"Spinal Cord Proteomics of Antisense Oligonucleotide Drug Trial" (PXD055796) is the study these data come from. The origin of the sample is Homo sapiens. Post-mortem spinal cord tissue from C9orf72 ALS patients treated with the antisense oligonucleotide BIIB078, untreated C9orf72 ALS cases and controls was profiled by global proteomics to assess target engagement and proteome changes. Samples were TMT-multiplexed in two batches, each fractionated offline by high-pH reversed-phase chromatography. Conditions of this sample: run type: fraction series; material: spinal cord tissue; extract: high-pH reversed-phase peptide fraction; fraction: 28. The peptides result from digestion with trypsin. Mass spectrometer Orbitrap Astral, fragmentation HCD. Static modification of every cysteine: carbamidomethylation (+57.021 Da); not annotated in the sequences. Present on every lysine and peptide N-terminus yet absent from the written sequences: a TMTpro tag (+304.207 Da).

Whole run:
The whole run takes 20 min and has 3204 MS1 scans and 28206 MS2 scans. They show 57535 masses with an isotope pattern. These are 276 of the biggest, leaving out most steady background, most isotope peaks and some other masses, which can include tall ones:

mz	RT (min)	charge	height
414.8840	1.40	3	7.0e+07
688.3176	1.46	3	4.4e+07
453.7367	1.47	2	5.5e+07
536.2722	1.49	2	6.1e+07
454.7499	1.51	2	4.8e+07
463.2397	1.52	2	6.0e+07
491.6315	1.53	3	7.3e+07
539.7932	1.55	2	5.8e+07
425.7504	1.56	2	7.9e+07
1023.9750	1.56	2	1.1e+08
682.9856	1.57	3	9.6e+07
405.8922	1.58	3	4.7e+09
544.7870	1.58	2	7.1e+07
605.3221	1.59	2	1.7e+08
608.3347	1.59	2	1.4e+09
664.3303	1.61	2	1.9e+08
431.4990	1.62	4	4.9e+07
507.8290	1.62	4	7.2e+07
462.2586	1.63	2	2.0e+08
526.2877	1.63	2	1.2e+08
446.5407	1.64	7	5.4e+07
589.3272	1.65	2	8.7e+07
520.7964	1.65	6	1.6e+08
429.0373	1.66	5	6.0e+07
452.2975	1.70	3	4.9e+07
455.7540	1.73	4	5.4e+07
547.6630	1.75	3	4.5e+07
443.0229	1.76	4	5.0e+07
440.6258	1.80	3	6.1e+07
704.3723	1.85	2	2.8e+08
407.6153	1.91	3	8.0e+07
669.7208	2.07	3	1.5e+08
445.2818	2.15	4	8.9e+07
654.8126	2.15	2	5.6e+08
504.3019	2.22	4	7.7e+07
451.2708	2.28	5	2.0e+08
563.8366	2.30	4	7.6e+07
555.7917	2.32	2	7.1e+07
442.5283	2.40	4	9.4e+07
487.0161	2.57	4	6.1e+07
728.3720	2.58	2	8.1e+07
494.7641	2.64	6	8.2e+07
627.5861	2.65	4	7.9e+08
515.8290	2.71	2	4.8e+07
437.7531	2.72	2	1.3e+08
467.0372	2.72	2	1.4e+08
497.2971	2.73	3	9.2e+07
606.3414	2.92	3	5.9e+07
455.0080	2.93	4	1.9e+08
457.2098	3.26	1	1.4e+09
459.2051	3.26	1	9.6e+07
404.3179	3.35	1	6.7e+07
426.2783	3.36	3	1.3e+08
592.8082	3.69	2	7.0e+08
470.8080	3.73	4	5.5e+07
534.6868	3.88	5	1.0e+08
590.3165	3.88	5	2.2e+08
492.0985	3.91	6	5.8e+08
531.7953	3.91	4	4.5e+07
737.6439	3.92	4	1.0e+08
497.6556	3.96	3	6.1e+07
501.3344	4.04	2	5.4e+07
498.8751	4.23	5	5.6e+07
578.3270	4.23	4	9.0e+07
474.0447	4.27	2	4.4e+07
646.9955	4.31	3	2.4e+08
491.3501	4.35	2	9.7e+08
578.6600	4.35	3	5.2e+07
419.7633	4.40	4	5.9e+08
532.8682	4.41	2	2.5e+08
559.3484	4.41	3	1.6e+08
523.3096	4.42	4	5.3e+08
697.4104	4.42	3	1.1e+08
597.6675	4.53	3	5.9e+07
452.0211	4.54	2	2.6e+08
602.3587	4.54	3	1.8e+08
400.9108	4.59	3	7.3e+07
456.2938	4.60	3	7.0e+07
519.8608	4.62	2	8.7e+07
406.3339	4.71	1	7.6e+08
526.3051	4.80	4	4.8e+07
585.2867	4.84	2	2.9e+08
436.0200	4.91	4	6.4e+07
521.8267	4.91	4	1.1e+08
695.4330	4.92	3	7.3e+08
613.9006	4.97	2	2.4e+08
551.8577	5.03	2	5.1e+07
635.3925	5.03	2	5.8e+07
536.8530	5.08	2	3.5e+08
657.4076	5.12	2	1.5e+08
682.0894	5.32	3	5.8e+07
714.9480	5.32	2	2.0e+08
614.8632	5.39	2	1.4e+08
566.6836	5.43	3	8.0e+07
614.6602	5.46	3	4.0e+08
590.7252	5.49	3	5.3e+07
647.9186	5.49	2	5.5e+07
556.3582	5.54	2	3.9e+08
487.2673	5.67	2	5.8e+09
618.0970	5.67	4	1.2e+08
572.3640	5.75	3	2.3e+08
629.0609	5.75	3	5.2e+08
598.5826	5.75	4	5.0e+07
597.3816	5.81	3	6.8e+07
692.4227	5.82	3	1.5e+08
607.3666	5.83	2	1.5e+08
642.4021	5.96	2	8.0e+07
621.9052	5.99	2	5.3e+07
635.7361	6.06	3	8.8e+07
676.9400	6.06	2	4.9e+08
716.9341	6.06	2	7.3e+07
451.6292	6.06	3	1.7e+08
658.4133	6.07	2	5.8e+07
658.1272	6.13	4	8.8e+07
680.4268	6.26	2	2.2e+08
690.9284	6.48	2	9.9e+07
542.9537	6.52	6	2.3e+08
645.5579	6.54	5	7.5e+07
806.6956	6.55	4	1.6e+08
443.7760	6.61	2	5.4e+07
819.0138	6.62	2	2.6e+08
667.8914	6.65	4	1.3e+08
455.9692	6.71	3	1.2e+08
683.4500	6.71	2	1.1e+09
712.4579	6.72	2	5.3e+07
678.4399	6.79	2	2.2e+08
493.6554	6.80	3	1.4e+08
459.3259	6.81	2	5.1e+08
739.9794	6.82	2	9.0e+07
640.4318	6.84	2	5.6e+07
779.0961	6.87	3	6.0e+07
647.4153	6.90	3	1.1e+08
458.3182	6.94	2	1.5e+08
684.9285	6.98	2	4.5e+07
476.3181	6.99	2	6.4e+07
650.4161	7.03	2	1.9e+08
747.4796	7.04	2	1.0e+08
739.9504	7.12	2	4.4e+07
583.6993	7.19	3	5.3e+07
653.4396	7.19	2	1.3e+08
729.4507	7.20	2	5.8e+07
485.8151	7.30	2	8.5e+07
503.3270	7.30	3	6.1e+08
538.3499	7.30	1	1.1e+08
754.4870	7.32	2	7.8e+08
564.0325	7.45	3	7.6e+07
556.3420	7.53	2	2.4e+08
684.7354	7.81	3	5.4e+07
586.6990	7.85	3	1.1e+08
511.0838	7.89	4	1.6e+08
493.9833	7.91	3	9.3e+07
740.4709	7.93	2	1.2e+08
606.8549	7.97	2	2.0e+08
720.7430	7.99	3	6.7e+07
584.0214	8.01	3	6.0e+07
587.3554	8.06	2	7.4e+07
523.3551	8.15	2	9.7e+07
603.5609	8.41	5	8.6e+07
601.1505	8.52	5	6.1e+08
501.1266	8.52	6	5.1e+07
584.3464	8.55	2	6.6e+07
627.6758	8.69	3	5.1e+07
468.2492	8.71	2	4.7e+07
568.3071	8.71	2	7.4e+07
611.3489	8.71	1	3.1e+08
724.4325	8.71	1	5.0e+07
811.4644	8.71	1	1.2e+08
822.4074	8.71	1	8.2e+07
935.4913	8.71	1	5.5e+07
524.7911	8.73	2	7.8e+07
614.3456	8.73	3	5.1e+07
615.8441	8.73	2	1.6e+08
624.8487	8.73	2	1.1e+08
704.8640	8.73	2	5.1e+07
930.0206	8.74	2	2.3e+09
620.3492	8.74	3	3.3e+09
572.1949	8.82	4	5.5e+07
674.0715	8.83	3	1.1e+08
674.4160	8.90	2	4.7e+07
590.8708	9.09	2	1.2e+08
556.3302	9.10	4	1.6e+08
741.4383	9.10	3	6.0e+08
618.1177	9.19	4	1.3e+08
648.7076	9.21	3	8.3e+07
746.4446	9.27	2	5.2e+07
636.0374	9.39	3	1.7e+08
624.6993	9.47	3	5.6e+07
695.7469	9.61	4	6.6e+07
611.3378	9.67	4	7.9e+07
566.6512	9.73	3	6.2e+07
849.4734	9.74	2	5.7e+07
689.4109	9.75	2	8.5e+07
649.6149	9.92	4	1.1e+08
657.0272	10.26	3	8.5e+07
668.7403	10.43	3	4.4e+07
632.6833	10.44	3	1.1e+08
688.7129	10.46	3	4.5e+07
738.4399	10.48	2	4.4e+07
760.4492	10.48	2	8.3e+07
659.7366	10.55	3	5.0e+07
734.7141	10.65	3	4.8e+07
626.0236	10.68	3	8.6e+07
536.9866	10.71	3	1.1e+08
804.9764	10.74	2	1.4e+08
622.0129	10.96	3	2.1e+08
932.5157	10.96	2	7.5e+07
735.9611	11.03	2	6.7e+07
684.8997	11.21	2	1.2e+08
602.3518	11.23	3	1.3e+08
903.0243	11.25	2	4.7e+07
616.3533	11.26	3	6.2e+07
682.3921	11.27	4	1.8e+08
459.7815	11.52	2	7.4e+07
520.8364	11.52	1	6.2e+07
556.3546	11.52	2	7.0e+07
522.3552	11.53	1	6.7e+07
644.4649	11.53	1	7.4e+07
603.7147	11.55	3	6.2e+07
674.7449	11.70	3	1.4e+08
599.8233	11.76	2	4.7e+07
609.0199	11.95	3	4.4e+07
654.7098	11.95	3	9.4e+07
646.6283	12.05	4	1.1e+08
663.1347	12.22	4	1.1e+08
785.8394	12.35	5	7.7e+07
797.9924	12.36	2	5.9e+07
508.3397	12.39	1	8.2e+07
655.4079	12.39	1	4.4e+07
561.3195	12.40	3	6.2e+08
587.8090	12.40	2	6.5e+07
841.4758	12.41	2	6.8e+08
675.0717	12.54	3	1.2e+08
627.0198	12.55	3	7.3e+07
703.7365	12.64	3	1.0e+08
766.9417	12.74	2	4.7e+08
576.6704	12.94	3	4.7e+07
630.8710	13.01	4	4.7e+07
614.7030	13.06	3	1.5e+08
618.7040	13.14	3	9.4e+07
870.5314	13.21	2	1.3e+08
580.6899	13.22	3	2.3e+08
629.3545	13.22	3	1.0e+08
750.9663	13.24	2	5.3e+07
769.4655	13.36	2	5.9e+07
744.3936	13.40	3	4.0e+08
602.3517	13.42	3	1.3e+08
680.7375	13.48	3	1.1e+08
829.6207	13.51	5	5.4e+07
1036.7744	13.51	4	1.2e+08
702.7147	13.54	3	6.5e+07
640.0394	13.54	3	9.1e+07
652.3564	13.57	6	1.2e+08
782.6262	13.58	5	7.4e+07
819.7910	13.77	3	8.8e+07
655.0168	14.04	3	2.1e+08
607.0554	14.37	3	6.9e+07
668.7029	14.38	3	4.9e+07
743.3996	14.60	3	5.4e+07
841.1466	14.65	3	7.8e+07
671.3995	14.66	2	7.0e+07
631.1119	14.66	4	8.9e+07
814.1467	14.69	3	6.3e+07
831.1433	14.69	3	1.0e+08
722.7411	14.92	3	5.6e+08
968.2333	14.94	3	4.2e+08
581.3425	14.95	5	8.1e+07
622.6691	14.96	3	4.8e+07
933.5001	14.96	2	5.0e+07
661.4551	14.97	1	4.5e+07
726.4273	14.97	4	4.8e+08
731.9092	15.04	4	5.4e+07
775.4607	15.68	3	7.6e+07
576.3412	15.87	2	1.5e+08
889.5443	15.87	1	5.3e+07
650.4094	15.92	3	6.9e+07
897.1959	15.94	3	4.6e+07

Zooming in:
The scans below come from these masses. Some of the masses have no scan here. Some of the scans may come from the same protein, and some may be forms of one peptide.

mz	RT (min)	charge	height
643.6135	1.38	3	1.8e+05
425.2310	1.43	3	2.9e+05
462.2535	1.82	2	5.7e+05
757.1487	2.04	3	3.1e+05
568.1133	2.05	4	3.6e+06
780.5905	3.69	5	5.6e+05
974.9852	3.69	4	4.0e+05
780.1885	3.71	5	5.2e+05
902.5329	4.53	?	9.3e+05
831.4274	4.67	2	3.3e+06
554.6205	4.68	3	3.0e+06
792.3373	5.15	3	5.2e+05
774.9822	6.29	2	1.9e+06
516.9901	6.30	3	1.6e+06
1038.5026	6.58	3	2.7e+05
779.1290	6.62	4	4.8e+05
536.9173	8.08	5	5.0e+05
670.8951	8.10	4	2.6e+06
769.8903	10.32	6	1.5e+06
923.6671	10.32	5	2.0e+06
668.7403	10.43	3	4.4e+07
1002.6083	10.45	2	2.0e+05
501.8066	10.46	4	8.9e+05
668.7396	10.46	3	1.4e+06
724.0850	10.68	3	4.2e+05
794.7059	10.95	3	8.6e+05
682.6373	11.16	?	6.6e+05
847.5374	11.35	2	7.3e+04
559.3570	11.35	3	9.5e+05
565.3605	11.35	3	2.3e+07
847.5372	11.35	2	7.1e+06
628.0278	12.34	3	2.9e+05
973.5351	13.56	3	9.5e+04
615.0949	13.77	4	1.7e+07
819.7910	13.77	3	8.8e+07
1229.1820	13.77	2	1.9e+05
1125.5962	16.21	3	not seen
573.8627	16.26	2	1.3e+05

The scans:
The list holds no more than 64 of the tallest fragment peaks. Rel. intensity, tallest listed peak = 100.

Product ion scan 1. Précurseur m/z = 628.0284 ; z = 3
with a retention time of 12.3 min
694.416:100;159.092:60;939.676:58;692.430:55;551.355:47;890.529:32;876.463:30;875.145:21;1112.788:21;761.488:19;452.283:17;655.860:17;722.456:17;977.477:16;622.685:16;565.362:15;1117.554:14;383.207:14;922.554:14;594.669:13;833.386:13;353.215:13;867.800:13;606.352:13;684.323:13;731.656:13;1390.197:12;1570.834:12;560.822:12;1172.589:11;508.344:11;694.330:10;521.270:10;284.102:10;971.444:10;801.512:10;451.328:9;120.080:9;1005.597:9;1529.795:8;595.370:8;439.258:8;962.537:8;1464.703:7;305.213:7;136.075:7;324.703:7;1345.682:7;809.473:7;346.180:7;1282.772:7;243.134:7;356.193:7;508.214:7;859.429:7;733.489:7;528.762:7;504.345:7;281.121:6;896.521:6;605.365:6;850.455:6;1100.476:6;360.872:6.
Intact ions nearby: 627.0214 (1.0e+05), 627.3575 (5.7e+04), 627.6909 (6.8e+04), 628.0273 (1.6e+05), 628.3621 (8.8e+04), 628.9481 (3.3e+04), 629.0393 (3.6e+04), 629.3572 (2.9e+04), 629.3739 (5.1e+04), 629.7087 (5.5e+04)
Best candidate: FVPLEWNPSGK, probability 0.99
Fragment assignments: y1 451.33; y2 508.34; y3 595.37; y4 692.43; b1 452.28; b2 551.36; b4 761.49; b5 890.53; internal-VPLE 439.26; immonium F 120.08; immonium W 159.09; intact tag 305.21

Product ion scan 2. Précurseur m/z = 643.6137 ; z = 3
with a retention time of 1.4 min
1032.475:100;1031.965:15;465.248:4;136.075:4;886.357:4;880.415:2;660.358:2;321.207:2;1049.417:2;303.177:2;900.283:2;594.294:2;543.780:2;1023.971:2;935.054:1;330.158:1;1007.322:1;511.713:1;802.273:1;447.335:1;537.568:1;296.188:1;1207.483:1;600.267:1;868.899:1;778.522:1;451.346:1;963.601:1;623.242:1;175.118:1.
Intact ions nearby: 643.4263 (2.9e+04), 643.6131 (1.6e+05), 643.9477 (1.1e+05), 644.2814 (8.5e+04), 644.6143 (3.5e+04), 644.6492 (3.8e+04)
Best candidate: CEQGTYGNDCHQR, probability 0.90
Fragment assignments: y1 175.12; y2 303.18; y4 600.27; y7 886.36; y8 1049.42; y10 1207.48; b1 465.25; b2 594.29; b5 880.42; immonium Y 136.08

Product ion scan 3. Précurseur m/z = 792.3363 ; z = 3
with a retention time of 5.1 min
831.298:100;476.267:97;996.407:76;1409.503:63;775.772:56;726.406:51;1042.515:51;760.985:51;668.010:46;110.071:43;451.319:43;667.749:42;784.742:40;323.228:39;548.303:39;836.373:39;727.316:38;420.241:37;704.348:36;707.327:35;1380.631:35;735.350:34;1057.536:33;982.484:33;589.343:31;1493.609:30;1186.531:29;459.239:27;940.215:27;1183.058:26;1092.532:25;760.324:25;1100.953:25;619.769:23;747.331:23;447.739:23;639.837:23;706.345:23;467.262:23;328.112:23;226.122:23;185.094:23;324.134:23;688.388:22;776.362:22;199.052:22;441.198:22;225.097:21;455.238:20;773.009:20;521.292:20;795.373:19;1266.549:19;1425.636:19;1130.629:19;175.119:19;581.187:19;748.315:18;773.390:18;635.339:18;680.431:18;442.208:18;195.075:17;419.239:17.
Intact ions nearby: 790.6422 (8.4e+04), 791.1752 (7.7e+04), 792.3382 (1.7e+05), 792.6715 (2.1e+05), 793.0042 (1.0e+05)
Best candidate: N[Deamidated]GASCSPDDGICECAPGFR, probability 0.99
Fragment assignments: y1 175.12; y4 476.27; y6 707.33; y7 836.37; y8 996.41; y13 1493.61; b1 420.24; b3 548.30; b4 635.34; b5 795.37; y4-NH3 459.24; internal-APG 226.12

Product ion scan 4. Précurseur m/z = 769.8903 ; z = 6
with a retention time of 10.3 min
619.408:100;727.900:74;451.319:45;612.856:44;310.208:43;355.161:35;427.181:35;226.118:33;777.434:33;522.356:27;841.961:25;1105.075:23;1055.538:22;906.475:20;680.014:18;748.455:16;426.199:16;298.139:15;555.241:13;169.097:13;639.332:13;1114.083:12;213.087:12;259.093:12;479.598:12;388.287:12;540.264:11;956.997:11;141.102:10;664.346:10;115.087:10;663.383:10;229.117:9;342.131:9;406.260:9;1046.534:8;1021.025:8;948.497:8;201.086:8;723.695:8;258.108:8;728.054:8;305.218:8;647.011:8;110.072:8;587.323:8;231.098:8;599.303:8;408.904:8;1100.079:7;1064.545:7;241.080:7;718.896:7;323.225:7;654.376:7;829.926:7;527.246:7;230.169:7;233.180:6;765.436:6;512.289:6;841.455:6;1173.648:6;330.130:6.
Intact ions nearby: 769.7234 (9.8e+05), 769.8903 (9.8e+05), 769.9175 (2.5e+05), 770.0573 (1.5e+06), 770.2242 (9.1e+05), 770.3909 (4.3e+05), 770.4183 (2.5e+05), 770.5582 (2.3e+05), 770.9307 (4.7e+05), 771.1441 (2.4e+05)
Best candidate: TEEQKTEVEETAGSVPAEELVEMDAEPQEAEPAK with an M+1 precursor, probability 0.99
Fragment assignments: y1 451.32; y2 522.36; y3 619.41; y3++ 310.21; y4 748.46; y8 1173.65; y8++ 587.32; b1 406.26; b3 664.35; b5++ 612.86; b6++ 663.38; b7++ 727.90; b8++ 777.43; b9++ 841.96; b10++ 906.48; b11++ 957.00; b13++ 1021.03; b14++ 1064.55; b15++ 1114.08; b6-H2O++ 654.38; b7-H2O++ 718.90; b11-NH3++ 948.50; b14-H2O++ 1055.54; b15-H2O++ 1105.08; internal-PA-CO 141.10; internal-PA 169.10; internal-AE 201.09; internal-TE-H2O 213.09; internal-PQ 226.12; internal-EV 229.12; internal-TE 231.10; internal-EE-H2O 241.08; internal-EQ 258.11; internal-EE 259.09; internal-PAE 298.14; internal-AEE 330.13; internal-EPQ 355.16; internal-AEPQ 426.20; internal-PAEE 427.18; internal-PAEEL 540.26; internal-PQEAE 555.24; internal-PAEELV 639.33

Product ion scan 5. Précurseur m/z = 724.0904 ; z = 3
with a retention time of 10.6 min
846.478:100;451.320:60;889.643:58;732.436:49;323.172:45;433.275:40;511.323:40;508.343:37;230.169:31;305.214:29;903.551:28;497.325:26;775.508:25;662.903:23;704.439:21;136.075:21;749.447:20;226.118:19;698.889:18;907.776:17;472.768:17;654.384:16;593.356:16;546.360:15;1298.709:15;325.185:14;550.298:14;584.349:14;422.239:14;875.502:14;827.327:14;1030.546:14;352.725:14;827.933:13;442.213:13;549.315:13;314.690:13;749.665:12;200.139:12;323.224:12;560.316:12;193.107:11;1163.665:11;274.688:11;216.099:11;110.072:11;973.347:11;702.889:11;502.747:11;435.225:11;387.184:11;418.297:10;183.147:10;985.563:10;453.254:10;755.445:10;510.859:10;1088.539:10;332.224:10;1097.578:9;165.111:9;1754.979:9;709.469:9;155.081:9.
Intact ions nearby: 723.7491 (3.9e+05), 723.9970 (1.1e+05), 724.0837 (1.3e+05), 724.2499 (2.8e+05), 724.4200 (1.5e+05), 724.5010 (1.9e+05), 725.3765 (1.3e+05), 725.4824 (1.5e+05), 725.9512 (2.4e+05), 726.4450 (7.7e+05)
Best candidate: QLWNPPQVQGPLGK, probability 0.99
Fragment assignments: y1 451.32; y2 508.34; y5 775.51; y6 903.55; y10++ 662.90; b1 433.28; b2 546.36; b3 732.44; b4 846.48; y10-NH3++ 654.38; a3 704.44; internal-PPQ 323.17; internal-PQV 325.19; internal-PPQV 422.24; internal-PPQVQ 550.30; intact tag 305.21

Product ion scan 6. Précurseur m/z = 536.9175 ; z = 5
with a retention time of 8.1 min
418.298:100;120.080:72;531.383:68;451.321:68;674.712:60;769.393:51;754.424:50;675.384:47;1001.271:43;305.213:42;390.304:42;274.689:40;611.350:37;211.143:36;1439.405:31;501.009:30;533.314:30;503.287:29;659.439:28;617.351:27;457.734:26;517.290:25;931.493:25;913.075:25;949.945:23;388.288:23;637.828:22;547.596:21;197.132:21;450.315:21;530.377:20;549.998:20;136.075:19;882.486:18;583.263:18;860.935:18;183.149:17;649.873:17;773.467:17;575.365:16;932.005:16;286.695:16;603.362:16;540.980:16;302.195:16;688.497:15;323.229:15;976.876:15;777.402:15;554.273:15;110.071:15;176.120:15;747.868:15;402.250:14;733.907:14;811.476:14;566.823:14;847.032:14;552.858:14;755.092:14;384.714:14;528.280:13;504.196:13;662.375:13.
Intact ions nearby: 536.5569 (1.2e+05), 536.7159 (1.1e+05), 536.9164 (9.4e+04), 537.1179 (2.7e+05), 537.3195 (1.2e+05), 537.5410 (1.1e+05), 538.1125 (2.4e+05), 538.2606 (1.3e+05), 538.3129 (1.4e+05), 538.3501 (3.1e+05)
Best candidate: ILQINKDDVTALHCK, probability 0.99
Fragment assignments: y1 451.32; y2 611.35; y6++ 517.29; y7++ 566.82; y12+++ 674.71; y14+++ 755.09; b1 418.30; b2 531.38; b3 659.44; a1 390.30; precursor-H2O^5 533.31; internal-NKD 662.38; internal-NKDD 777.40; immonium H 110.07; intact tag 305.21

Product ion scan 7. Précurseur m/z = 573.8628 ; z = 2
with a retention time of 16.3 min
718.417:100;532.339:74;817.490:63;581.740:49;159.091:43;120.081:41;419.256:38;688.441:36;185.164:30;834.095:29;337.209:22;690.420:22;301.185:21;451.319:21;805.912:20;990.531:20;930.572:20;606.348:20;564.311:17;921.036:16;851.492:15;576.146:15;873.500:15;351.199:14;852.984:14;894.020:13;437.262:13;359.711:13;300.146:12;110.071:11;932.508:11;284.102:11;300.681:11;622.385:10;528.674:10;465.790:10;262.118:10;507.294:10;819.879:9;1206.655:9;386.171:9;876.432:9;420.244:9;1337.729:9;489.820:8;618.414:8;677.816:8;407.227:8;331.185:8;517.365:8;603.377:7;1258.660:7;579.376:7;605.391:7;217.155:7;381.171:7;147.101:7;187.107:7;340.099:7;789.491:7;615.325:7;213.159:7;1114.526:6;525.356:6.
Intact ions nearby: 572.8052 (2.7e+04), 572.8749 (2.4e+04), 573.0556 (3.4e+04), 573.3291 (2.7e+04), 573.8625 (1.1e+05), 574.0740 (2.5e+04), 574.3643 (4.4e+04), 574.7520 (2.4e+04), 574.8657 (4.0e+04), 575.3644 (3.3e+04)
Best candidate: NLWVLVV, probability 0.90
Fragment assignments: y2 217.16; b1 419.26; b2 532.34; b3 718.42; b4 817.49; b5 930.57; a3 690.42; a4 789.49; immonium W 159.09

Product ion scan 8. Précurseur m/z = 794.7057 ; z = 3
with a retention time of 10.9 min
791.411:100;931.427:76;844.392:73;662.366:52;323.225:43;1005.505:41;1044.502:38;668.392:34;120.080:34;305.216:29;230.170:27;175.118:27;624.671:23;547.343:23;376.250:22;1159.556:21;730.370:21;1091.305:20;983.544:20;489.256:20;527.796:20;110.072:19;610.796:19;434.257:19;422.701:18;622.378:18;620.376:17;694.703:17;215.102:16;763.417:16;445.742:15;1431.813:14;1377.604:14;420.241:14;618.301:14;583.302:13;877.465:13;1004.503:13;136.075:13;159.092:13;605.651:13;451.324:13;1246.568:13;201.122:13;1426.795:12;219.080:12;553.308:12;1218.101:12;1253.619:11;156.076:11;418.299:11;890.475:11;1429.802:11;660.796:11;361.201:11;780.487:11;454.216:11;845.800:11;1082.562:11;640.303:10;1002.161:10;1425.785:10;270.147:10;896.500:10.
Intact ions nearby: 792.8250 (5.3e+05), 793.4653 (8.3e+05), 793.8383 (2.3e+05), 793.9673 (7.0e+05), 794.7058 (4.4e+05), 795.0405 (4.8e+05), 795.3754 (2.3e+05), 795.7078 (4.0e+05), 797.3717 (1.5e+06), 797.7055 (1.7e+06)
Best candidate: ELDEVDMSDLSPEEQWR, probability 0.99
Fragment assignments: y1 175.12; y2 361.20; y3 489.26; y4 618.30; y6 844.39; y6++ 422.70; y7 931.43; y8 1044.50; y9 1159.56; y10 1246.57; y11 1377.60; b1 434.26; b2 547.34; b3 662.37; b4 791.41; b5 890.48; b6 1005.51; a4 763.42; internal-LS 201.12; internal-VD 215.10; internal-MS 219.08; immonium W 159.09; intact tag 305.22

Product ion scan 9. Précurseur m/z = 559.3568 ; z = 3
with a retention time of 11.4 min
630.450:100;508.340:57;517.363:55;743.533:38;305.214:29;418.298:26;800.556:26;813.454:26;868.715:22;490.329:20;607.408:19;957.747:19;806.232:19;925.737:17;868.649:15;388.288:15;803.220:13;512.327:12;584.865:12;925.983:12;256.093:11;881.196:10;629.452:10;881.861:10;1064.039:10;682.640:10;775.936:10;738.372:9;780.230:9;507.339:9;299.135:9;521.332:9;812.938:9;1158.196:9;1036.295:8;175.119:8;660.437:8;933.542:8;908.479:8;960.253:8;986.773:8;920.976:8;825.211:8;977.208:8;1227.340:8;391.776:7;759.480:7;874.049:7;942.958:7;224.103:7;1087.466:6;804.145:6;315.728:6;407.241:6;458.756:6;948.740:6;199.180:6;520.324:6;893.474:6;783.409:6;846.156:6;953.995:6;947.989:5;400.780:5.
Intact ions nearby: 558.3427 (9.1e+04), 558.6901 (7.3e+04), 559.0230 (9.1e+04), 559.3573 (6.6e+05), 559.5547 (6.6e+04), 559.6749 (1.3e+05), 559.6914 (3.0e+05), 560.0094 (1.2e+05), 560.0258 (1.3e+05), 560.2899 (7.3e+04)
Best candidate: LVLLGES[Dehydrated]AVGK, probability 0.50; else LVLLGE[Dehydrated]SAVGK, probability 0.30; else none of these, probability 0.20
Fragment assignments, taking the likeliest candidate: y2 508.34; y3 607.41; b1 418.30; b2 517.36; b3 630.45; b4 743.53; b5 800.56; y2-H2O 490.33; y4-H2O 660.44; y7-NH3++ 458.76; internal-GES[Dehydrated] 256.09; intact tag 305.21

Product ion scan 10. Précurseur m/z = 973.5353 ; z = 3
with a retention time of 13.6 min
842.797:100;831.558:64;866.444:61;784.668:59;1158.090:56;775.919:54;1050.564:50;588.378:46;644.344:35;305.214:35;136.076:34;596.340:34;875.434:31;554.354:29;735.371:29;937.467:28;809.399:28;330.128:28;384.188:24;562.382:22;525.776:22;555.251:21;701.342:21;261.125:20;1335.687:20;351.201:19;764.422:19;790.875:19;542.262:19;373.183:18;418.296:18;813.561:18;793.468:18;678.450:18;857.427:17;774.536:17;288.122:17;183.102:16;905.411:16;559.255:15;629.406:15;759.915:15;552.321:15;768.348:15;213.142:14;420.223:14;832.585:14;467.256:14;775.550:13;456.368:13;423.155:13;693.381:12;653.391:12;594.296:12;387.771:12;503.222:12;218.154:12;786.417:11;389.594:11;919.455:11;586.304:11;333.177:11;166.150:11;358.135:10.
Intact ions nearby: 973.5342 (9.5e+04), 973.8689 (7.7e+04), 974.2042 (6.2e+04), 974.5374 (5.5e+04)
Best candidate: GCASTGVIM[Oxidation]SVNNSLYLGPILK, probability 0.60; else none of these, probability 0.40
Fragment assignments: y4 774.54; y4++ 387.77; y5 831.56; y7++ 554.35; b7 937.47; b7-H2O 919.46; immonium Y 136.08; intact tag 305.21

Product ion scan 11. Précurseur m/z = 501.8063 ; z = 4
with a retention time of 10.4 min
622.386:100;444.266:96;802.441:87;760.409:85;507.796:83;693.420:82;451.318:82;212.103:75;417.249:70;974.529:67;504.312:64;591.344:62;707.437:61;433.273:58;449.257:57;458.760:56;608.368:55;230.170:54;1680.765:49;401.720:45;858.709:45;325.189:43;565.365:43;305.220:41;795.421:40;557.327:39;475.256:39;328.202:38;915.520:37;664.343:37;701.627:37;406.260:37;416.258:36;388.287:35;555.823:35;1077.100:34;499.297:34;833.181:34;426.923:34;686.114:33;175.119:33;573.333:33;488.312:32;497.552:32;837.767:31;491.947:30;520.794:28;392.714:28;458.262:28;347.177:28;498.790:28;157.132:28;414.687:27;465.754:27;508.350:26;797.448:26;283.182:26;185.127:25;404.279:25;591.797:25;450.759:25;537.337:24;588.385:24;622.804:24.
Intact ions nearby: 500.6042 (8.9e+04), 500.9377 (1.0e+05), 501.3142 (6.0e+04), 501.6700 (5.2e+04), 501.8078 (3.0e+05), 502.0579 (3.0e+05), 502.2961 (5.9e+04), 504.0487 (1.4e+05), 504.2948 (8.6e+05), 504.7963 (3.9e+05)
Best candidate: QASPNIVIALAGNK, probability 0.99
Fragment assignments: y1 451.32; y2 565.37; y2++ 283.18; y3 622.39; y4 693.42; y11++ 707.44; b1 433.27; b2 504.31; b3 591.34; b5 802.44; b6 915.52; b3-H2O 573.33; precursor-NH3++++ 497.55; internal-PNI 325.19; internal-PNIVI 537.34

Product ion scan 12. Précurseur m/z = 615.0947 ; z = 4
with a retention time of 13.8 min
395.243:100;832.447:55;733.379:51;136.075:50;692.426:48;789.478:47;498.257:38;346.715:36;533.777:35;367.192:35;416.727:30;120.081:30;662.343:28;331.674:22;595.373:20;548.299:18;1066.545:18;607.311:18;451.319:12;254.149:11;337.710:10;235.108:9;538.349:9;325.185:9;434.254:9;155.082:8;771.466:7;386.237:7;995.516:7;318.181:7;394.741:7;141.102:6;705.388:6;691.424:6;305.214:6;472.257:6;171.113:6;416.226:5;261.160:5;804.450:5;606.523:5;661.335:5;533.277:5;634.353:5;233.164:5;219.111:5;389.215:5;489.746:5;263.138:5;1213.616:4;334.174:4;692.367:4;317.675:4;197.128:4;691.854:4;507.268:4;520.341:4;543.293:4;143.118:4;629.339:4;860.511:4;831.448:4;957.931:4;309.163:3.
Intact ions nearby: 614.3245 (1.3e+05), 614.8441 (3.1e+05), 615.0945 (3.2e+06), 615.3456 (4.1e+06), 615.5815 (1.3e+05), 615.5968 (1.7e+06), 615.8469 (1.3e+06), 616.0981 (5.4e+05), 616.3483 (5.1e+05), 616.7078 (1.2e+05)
Best candidate: ENNAVYAFLGLTAPPGSK, probability 0.99
Fragment assignments: y1 451.32; y2 538.35; y3 595.37; y4 692.43; y4++ 346.72; y5 789.48; y5++ 395.24; y6 860.51; b1 434.25; b2 548.30; b3 662.34; b4 733.38; b5 832.45; b6 995.52; b7 1066.55; b8 1213.62; y2-H2O 520.34; y4-H2O++ 337.71; y5-H2O 771.47; y5-H2O++ 386.24; a3 634.35; a4 705.39; a5 804.45; internal-AV-CO 143.12; internal-PG 155.08; internal-AV 171.11; internal-AF 219.11; internal-FL-CO 233.16; internal-YA 235.11; internal-FL 261.16; internal-VY 263.14; internal-FLG 318.18; internal-AVY 334.17; internal-AFLG 389.22; immonium F 120.08; immonium Y 136.08; intact tag 305.21

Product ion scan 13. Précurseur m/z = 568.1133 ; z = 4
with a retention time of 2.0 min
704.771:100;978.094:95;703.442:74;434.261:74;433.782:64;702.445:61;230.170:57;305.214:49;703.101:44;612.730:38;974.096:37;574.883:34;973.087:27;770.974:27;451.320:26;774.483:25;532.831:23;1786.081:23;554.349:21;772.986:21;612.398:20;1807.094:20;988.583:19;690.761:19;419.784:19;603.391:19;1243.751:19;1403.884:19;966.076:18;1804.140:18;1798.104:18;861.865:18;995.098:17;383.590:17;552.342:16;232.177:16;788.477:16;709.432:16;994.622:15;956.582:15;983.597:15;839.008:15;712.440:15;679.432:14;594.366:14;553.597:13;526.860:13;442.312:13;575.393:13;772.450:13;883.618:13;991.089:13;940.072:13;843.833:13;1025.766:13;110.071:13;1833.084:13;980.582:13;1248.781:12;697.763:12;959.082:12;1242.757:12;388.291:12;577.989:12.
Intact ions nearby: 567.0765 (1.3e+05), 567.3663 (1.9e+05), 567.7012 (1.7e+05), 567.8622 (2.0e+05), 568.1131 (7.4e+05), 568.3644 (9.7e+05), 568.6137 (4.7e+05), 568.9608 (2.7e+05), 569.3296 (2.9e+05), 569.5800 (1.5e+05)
Best candidate: EKPTGPPAKK, probability 0.99
Fragment assignments: y1 451.32; y2 883.62; y2++ 442.31; y5++ 574.88; y5+++ 383.59; y6++ 603.39; y8 1403.88; y8++ 702.45; y9+++ 612.73; b1 434.26; b2++ 433.78; b4++ 532.83; b5-H2O++ 552.34; intact tag 305.21

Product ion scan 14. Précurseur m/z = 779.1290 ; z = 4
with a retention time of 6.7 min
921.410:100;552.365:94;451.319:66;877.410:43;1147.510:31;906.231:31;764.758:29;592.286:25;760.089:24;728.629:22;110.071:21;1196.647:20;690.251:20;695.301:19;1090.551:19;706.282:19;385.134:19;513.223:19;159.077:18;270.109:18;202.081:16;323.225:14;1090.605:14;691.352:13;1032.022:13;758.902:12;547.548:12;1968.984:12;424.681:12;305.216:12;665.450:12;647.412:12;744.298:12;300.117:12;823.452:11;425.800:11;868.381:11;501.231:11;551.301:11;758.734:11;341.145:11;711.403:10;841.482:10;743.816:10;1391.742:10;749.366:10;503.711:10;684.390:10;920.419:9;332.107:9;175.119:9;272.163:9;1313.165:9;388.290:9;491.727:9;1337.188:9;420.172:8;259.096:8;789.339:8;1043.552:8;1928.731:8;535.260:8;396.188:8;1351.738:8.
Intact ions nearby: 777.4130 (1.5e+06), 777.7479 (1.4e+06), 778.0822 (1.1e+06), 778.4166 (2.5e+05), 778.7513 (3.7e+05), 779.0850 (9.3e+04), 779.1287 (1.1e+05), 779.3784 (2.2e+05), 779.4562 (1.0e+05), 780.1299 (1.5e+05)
Best candidate: GDDVDDPENQNSALADTDASGGLTK, probability 0.90
Fragment assignments: y1 451.32; y2 552.37; y3 665.45; b3 592.29; b4 691.35; b6 921.41; b8 1147.51; internal-SGG 202.08; internal-DTD 332.11; internal-PEN 341.15

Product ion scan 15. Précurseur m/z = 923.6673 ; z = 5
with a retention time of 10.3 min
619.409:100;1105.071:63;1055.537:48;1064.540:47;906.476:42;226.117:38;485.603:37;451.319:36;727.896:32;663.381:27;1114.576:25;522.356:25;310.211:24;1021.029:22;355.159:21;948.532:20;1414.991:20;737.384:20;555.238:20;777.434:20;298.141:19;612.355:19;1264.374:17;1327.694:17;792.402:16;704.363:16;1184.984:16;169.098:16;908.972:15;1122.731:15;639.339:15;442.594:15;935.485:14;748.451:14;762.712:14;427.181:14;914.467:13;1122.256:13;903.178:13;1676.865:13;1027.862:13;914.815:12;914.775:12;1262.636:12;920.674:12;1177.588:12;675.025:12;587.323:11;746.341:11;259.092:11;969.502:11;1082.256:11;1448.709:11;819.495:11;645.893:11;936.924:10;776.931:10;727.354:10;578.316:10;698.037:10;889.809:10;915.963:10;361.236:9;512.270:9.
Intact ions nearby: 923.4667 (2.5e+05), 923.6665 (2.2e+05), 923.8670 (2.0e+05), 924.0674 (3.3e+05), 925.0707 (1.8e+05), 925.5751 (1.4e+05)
Best candidate: TEEQKTEVEETAGSVPAEELVEMDAEPQEAEPAK with an M+1 precursor, probability 0.90
Fragment assignments: y1 451.32; y2 522.36; y3 619.41; y3++ 310.21; y4 748.45; y5 819.50; y6 948.53; y8++ 587.32; b4 792.40; b6++ 663.38; b7++ 727.90; b8++ 777.43; b10++ 906.48; b13++ 1021.03; b14++ 1064.54; b18++ 1262.64; y8-H2O++ 578.32; b14-H2O++ 1055.54; b15-H2O++ 1105.07; internal-PA 169.10; internal-PQ 226.12; internal-EE 259.09; internal-PAE 298.14; internal-EPQ 355.16; internal-PAEE 427.18; internal-PQEAE 555.24

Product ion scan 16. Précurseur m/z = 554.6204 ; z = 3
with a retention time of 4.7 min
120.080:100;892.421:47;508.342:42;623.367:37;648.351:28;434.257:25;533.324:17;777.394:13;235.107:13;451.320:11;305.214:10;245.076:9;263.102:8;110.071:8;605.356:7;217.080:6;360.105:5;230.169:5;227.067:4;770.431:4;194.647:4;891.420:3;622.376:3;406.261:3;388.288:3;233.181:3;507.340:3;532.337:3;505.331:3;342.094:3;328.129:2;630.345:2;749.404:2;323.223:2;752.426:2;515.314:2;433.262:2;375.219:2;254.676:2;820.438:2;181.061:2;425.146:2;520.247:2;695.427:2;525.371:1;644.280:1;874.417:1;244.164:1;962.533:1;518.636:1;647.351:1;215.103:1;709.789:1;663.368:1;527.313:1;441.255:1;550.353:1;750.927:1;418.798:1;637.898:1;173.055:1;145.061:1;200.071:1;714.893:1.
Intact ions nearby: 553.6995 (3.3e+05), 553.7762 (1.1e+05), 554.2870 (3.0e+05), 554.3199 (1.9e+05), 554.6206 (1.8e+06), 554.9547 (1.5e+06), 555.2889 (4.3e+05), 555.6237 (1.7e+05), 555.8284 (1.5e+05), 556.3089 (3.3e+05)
Best candidate: EVDEDFDGK, probability 0.99
Fragment assignments: y1 451.32; y2 508.34; y2++ 254.68; y3 623.37; y4 770.43; b1 434.26; b2 533.32; b3 648.35; b4 777.39; b5 892.42; y3-H2O 605.36; y4-H2O 752.43; b2-H2O 515.31; b3-H2O 630.35; b5-H2O 874.42; a1 406.26; a2 505.33; a4 749.40; internal-DG-CO 145.06; internal-DG 173.06; internal-VD 215.10; internal-DE-CO 217.08; internal-DE-H2O 227.07; internal-DF-CO 235.11; internal-DE 245.08; internal-DF 263.10; internal-DED-H2O 342.09; internal-DED 360.11; immonium F 120.08; intact tag 305.21

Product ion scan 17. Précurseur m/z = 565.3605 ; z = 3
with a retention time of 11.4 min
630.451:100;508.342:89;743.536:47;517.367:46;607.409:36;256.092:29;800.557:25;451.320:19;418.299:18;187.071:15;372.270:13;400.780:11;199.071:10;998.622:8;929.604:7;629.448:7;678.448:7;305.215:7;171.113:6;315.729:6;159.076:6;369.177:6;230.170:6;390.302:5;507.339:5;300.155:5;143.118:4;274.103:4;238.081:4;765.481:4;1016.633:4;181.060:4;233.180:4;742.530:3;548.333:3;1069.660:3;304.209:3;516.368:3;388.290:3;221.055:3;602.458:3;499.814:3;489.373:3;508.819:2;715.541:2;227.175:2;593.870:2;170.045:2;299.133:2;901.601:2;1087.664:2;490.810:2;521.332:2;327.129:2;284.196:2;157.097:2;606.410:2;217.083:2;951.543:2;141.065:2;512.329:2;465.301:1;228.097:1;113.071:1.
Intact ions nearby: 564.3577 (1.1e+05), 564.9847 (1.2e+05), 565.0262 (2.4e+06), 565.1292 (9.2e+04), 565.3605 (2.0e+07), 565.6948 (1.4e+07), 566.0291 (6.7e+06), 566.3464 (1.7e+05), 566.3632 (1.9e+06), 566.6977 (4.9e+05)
Best candidate: LVLLGESAVGK, probability 0.99
Fragment assignments: y1 451.32; y2 508.34; y3 607.41; y3++ 304.21; y4 678.45; y5 765.48; y7 951.54; b1 418.30; b2 517.37; b3 630.45; b4 743.54; b5 800.56; b6 929.60; b7 1016.63; b8 1087.66; b7-H2O 998.62; b8-H2O 1069.66; a1 390.30; a2 489.37; a3 602.46; a4 715.54; a6 901.60; internal-SA-H2O 141.07; internal-LG-CO 143.12; internal-VG 157.10; internal-SA 159.08; internal-LG 171.11; internal-GE 187.07; internal-ES-H2O 199.07; internal-ES 217.08; internal-LL 227.18; internal-GES-H2O 256.09; internal-GES 274.10; internal-LLG 284.20; internal-LGE 300.16; intact tag 305.22

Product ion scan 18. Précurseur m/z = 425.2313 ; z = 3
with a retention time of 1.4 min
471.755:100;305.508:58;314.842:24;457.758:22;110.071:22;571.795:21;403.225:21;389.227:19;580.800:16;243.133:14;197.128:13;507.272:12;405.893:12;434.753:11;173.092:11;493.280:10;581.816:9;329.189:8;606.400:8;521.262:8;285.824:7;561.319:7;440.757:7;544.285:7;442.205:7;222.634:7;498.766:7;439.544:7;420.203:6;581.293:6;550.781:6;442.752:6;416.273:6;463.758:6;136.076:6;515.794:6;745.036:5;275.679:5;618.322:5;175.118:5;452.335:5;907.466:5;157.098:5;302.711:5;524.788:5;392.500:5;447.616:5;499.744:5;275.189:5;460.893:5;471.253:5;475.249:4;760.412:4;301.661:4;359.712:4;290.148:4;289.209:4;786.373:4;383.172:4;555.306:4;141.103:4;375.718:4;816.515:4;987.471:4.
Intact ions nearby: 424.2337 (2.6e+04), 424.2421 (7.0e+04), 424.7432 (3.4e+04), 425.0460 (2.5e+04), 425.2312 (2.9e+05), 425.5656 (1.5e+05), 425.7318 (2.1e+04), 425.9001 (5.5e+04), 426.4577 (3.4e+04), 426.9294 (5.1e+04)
Best candidate: REQSHAEI, probability 0.95
Fragment assignments: b3++ 359.71; b4++ 403.23; b5++ 471.76; b6++ 507.27; b7++ 571.80; y2-H2O 243.13; b6-NH3++ 498.77; immonium H 110.07

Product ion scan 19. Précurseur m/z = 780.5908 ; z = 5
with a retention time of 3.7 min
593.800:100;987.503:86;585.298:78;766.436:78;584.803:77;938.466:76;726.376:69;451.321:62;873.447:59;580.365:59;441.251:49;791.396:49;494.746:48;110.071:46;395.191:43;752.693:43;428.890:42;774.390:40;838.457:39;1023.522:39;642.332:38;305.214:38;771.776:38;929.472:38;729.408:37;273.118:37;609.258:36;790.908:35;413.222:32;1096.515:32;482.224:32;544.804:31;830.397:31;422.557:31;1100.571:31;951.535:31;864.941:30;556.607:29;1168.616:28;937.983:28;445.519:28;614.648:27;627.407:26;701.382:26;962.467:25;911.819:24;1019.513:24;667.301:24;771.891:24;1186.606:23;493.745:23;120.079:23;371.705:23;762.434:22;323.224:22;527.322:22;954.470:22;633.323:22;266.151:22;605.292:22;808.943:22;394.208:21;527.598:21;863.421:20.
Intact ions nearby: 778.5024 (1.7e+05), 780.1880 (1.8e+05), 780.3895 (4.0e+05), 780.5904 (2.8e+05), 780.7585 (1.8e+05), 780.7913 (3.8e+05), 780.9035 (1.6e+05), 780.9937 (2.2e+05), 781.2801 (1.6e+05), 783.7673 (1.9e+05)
Best candidate: EQSHAEISPPAESGQAVEECKEEGEEK with an M+2 precursor, probability 0.90
Fragment assignments: y1 451.32; y2 580.37; y4 766.44; y9++ 873.45; y10++ 937.98; y11++ 987.50; b6++ 493.75; b8 1186.61; b8++ 593.80; b9++ 642.33; b11++ 726.38; b12++ 790.91; b16++ 962.47; y9-NH3++ 864.94; b8-H2O++ 584.80; b8-NH3++ 585.30; b9-H2O++ 633.32; internal-PPA 266.15; internal-SGQ 273.12; internal-PPAE 395.19; internal-PPAES 482.22; immonium H 110.07; intact tag 305.21

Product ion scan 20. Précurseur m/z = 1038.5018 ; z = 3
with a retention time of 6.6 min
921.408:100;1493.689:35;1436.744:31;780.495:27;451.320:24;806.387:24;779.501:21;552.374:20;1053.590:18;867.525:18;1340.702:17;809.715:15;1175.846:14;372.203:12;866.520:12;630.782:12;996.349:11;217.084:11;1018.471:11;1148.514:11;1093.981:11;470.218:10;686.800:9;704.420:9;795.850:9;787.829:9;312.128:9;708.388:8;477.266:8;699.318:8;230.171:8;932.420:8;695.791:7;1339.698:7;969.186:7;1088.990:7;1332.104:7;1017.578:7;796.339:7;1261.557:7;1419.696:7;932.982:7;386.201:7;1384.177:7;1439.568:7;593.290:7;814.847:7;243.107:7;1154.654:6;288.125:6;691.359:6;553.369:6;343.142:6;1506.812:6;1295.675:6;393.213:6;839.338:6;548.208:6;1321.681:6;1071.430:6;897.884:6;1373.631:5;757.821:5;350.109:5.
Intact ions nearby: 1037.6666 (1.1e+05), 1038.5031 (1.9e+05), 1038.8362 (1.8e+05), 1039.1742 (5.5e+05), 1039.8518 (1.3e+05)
The same neutral mass as scan 14, in a different charge state and at about the same time. Shared peaks include scan 14's b4, b6, y1 and y2.
Best candidate: GDDVDDPENQNSALADTDASGGLTK, probability 0.90
Fragment assignments: y1 451.32; y2 552.37; y5 779.50; y6 866.52; y11 1339.70; b2 477.27; b4 691.36; b5 806.39; b6 921.41; b7 1018.47; b9 1261.56; y11-H2O 1321.68; y13-NH3 1506.81

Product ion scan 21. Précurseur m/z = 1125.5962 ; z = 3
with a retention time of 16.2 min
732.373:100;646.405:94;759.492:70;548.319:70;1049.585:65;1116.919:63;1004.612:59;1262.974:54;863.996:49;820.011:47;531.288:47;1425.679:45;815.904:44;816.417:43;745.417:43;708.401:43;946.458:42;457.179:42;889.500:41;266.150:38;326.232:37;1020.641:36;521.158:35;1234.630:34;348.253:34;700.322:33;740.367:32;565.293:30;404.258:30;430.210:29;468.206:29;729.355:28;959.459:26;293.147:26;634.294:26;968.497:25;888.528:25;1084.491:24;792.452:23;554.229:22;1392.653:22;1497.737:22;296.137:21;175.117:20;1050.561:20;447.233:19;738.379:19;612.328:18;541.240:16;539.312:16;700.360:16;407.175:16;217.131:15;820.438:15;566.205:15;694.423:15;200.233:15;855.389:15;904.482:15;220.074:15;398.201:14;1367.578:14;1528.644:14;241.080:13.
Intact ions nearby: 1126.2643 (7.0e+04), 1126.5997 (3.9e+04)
Best candidate: DILLPFQGQLDSIPVSNPSCPMIPLYR, probability 0.90
Fragment assignments: y1 175.12; y4 548.32; y6 792.45; y7 889.50; y14++ 815.90; b3 646.41; b4 759.49; y4-NH3 531.29; y4-NH3++ 266.15; internal-PVSN 398.20; internal-PFQG 430.21

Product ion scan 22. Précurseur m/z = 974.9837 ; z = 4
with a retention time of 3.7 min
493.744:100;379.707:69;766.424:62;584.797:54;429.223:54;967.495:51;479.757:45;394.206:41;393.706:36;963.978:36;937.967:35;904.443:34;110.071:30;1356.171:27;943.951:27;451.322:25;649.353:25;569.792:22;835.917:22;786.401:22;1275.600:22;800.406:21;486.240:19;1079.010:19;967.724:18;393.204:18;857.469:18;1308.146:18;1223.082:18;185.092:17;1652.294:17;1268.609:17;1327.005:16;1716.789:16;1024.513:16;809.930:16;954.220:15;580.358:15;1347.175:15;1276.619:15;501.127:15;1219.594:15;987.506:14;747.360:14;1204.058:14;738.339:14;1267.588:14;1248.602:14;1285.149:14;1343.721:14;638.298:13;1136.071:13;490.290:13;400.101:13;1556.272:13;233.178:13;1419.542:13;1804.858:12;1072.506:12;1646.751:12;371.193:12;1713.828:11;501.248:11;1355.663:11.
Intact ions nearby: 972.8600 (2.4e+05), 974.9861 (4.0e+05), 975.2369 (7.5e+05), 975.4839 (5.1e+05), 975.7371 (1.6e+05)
Best candidate: EQSHAEISPPAESGQAVEECKEEGEEK, probability 0.90
Fragment assignments: y1 451.32; y2 580.36; y4 766.42; y6 1024.51; y10++ 937.97; y11++ 987.51; y19++ 1356.17; y19+++ 904.44; y23++ 1556.27; b3 649.35; b4 786.40; b4++ 393.71; b5++ 429.22; b6++ 493.74; y8-NH3++ 800.41; y19-H2O++ 1347.18; b8-H2O++ 584.80; internal-SP 185.09; immonium H 110.07

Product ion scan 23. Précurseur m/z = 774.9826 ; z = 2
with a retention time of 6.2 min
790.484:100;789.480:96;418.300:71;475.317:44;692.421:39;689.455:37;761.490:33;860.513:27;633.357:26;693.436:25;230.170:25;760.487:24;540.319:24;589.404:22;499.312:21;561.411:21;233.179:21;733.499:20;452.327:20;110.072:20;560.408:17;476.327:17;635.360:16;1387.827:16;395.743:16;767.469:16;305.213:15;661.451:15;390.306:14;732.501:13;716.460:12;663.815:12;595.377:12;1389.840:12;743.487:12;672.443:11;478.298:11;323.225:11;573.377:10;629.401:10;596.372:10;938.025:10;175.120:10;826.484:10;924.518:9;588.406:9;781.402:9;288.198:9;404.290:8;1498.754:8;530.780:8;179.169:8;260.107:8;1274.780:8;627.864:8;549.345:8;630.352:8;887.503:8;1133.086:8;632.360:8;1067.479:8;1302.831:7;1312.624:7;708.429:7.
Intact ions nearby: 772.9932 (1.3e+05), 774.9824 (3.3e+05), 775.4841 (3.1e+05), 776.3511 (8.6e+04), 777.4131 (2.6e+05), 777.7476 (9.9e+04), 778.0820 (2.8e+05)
Compared with scan 12, the neutral mass is about 908.40 Da lighter. Recurring here: scan 12's y3, y4, y5 and y6.
Best candidate: LGLTAPPGSK, probability 0.99
Fragment assignments: y3 595.38; y4 692.42; y5 789.48; y6 860.51; b1 418.30; b2 475.32; b3 588.41; b4 689.46; b5 760.49; a1 390.31; a3 560.41; intact tag 305.21

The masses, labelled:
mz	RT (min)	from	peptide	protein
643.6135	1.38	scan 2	CEQGTYGNDCHQR	MEGF10
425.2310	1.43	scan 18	REQSHAEI	AKAP12
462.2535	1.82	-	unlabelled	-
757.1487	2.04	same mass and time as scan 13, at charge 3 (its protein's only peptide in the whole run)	EKPTGPPAKK	AIF1 (rests on one peptide)
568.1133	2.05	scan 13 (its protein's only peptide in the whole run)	EKPTGPPAKK	AIF1 (rests on one peptide)
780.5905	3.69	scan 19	EQSHAEISPPAESGQAVEECKEEGEEK with an M+2 precursor	AKAP12
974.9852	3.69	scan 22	EQSHAEISPPAESGQAVEECKEEGEEK	AKAP12
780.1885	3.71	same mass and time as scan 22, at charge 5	EQSHAEISPPAESGQAVEECKEEGEEK	AKAP12
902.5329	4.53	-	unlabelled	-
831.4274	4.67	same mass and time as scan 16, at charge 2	EVDEDFDGK	EFHD1
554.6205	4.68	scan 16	EVDEDFDGK	EFHD1
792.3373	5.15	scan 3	N[Deamidated]GASCSPDDGICECAPGFR	MEGF10
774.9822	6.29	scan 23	LGLTAPPGSK	SH3BGRL
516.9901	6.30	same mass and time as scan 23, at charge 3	LGLTAPPGSK	SH3BGRL
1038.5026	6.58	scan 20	GDDVDDPENQNSALADTDASGGLTK	AKAP12
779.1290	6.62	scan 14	GDDVDDPENQNSALADTDASGGLTK	AKAP12
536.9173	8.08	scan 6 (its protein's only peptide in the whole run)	ILQINKDDVTALHCK	SRP72 (rests on one peptide)
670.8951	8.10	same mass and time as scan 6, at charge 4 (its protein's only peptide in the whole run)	ILQINKDDVTALHCK	SRP72 (rests on one peptide)
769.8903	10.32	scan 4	TEEQKTEVEETAGSVPAEELVEMDAEPQEAEPAK with an M+1 precursor	AKAP12
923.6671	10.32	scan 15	TEEQKTEVEETAGSVPAEELVEMDAEPQEAEPAK with an M+1 precursor	AKAP12
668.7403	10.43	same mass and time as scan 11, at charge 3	QASPNIVIALAGNK	RAB5C
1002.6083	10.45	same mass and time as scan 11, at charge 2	QASPNIVIALAGNK	RAB5C
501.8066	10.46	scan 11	QASPNIVIALAGNK	RAB5C
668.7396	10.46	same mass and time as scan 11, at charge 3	QASPNIVIALAGNK	RAB5C
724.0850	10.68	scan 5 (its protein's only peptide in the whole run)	QLWNPPQVQGPLGK	SMG7 (rests on one peptide)
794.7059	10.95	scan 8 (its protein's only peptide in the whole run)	ELDEVDMSDLSPEEQWR	RNF121 (rests on one peptide)
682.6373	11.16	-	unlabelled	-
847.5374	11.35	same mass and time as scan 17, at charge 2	LVLLGESAVGK	RAB5C (or a close relative)
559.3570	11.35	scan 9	LVLLGES[Dehydrated]AVGK (uncertain)	RAB5C (or a close relative), if the peptide is right
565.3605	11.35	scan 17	LVLLGESAVGK	RAB5C (or a close relative)
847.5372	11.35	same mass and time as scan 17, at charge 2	LVLLGESAVGK	RAB5C (or a close relative)
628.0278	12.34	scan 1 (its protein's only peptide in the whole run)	FVPLEWNPSGK	CNTNAP5 (rests on one peptide)
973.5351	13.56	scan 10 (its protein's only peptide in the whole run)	GCASTGVIM[Oxidation]SVNNSLYLGPILK (uncertain)	ACADS, if the peptide is right (rests on one peptide)
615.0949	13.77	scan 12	ENNAVYAFLGLTAPPGSK	SH3BGRL
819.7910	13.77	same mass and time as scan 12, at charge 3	ENNAVYAFLGLTAPPGSK	SH3BGRL
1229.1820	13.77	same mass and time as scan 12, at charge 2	ENNAVYAFLGLTAPPGSK	SH3BGRL
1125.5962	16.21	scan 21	DILLPFQGQLDSIPVSNPSCPMIPLYR	CPM
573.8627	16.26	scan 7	NLWVLVV	CPM

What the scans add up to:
- Scans 2 and 3: 2 peptides of Multiple epidermal growth factor-like domains protein 10 (MEGF10, Q96KG7). These scans cover residues 182-194 and 589-607 of its 1140 residues.
- Scans 4, 14, 15, 18, 19, 20 and 22: 4 peptides of A-kinase anchor protein 12 (AKAP12, Q02952). These scans cover residues 245-272, 428-461 and 1701-1725 of its 1782 residues.
- Scans 7 and 21: 2 peptides of Carboxypeptidase M (CPM, P14384). These scans cover residues 56-62 and 391-417 of its 443 residues.
- Scans 11 and 17: 2 peptides of Ras-related protein Rab-5C (RAB5C, P51148). These scans cover residues 24-34 and 122-135 of its 216 residues. 1 of the peptides could also come from a close relative. Scan 9 may belong here too.
- Scans 12 and 23: 2 peptides of Adapter SH3BGRL (SH3BGRL, O75368). These scans cover residues 87-104 of its 114 residues.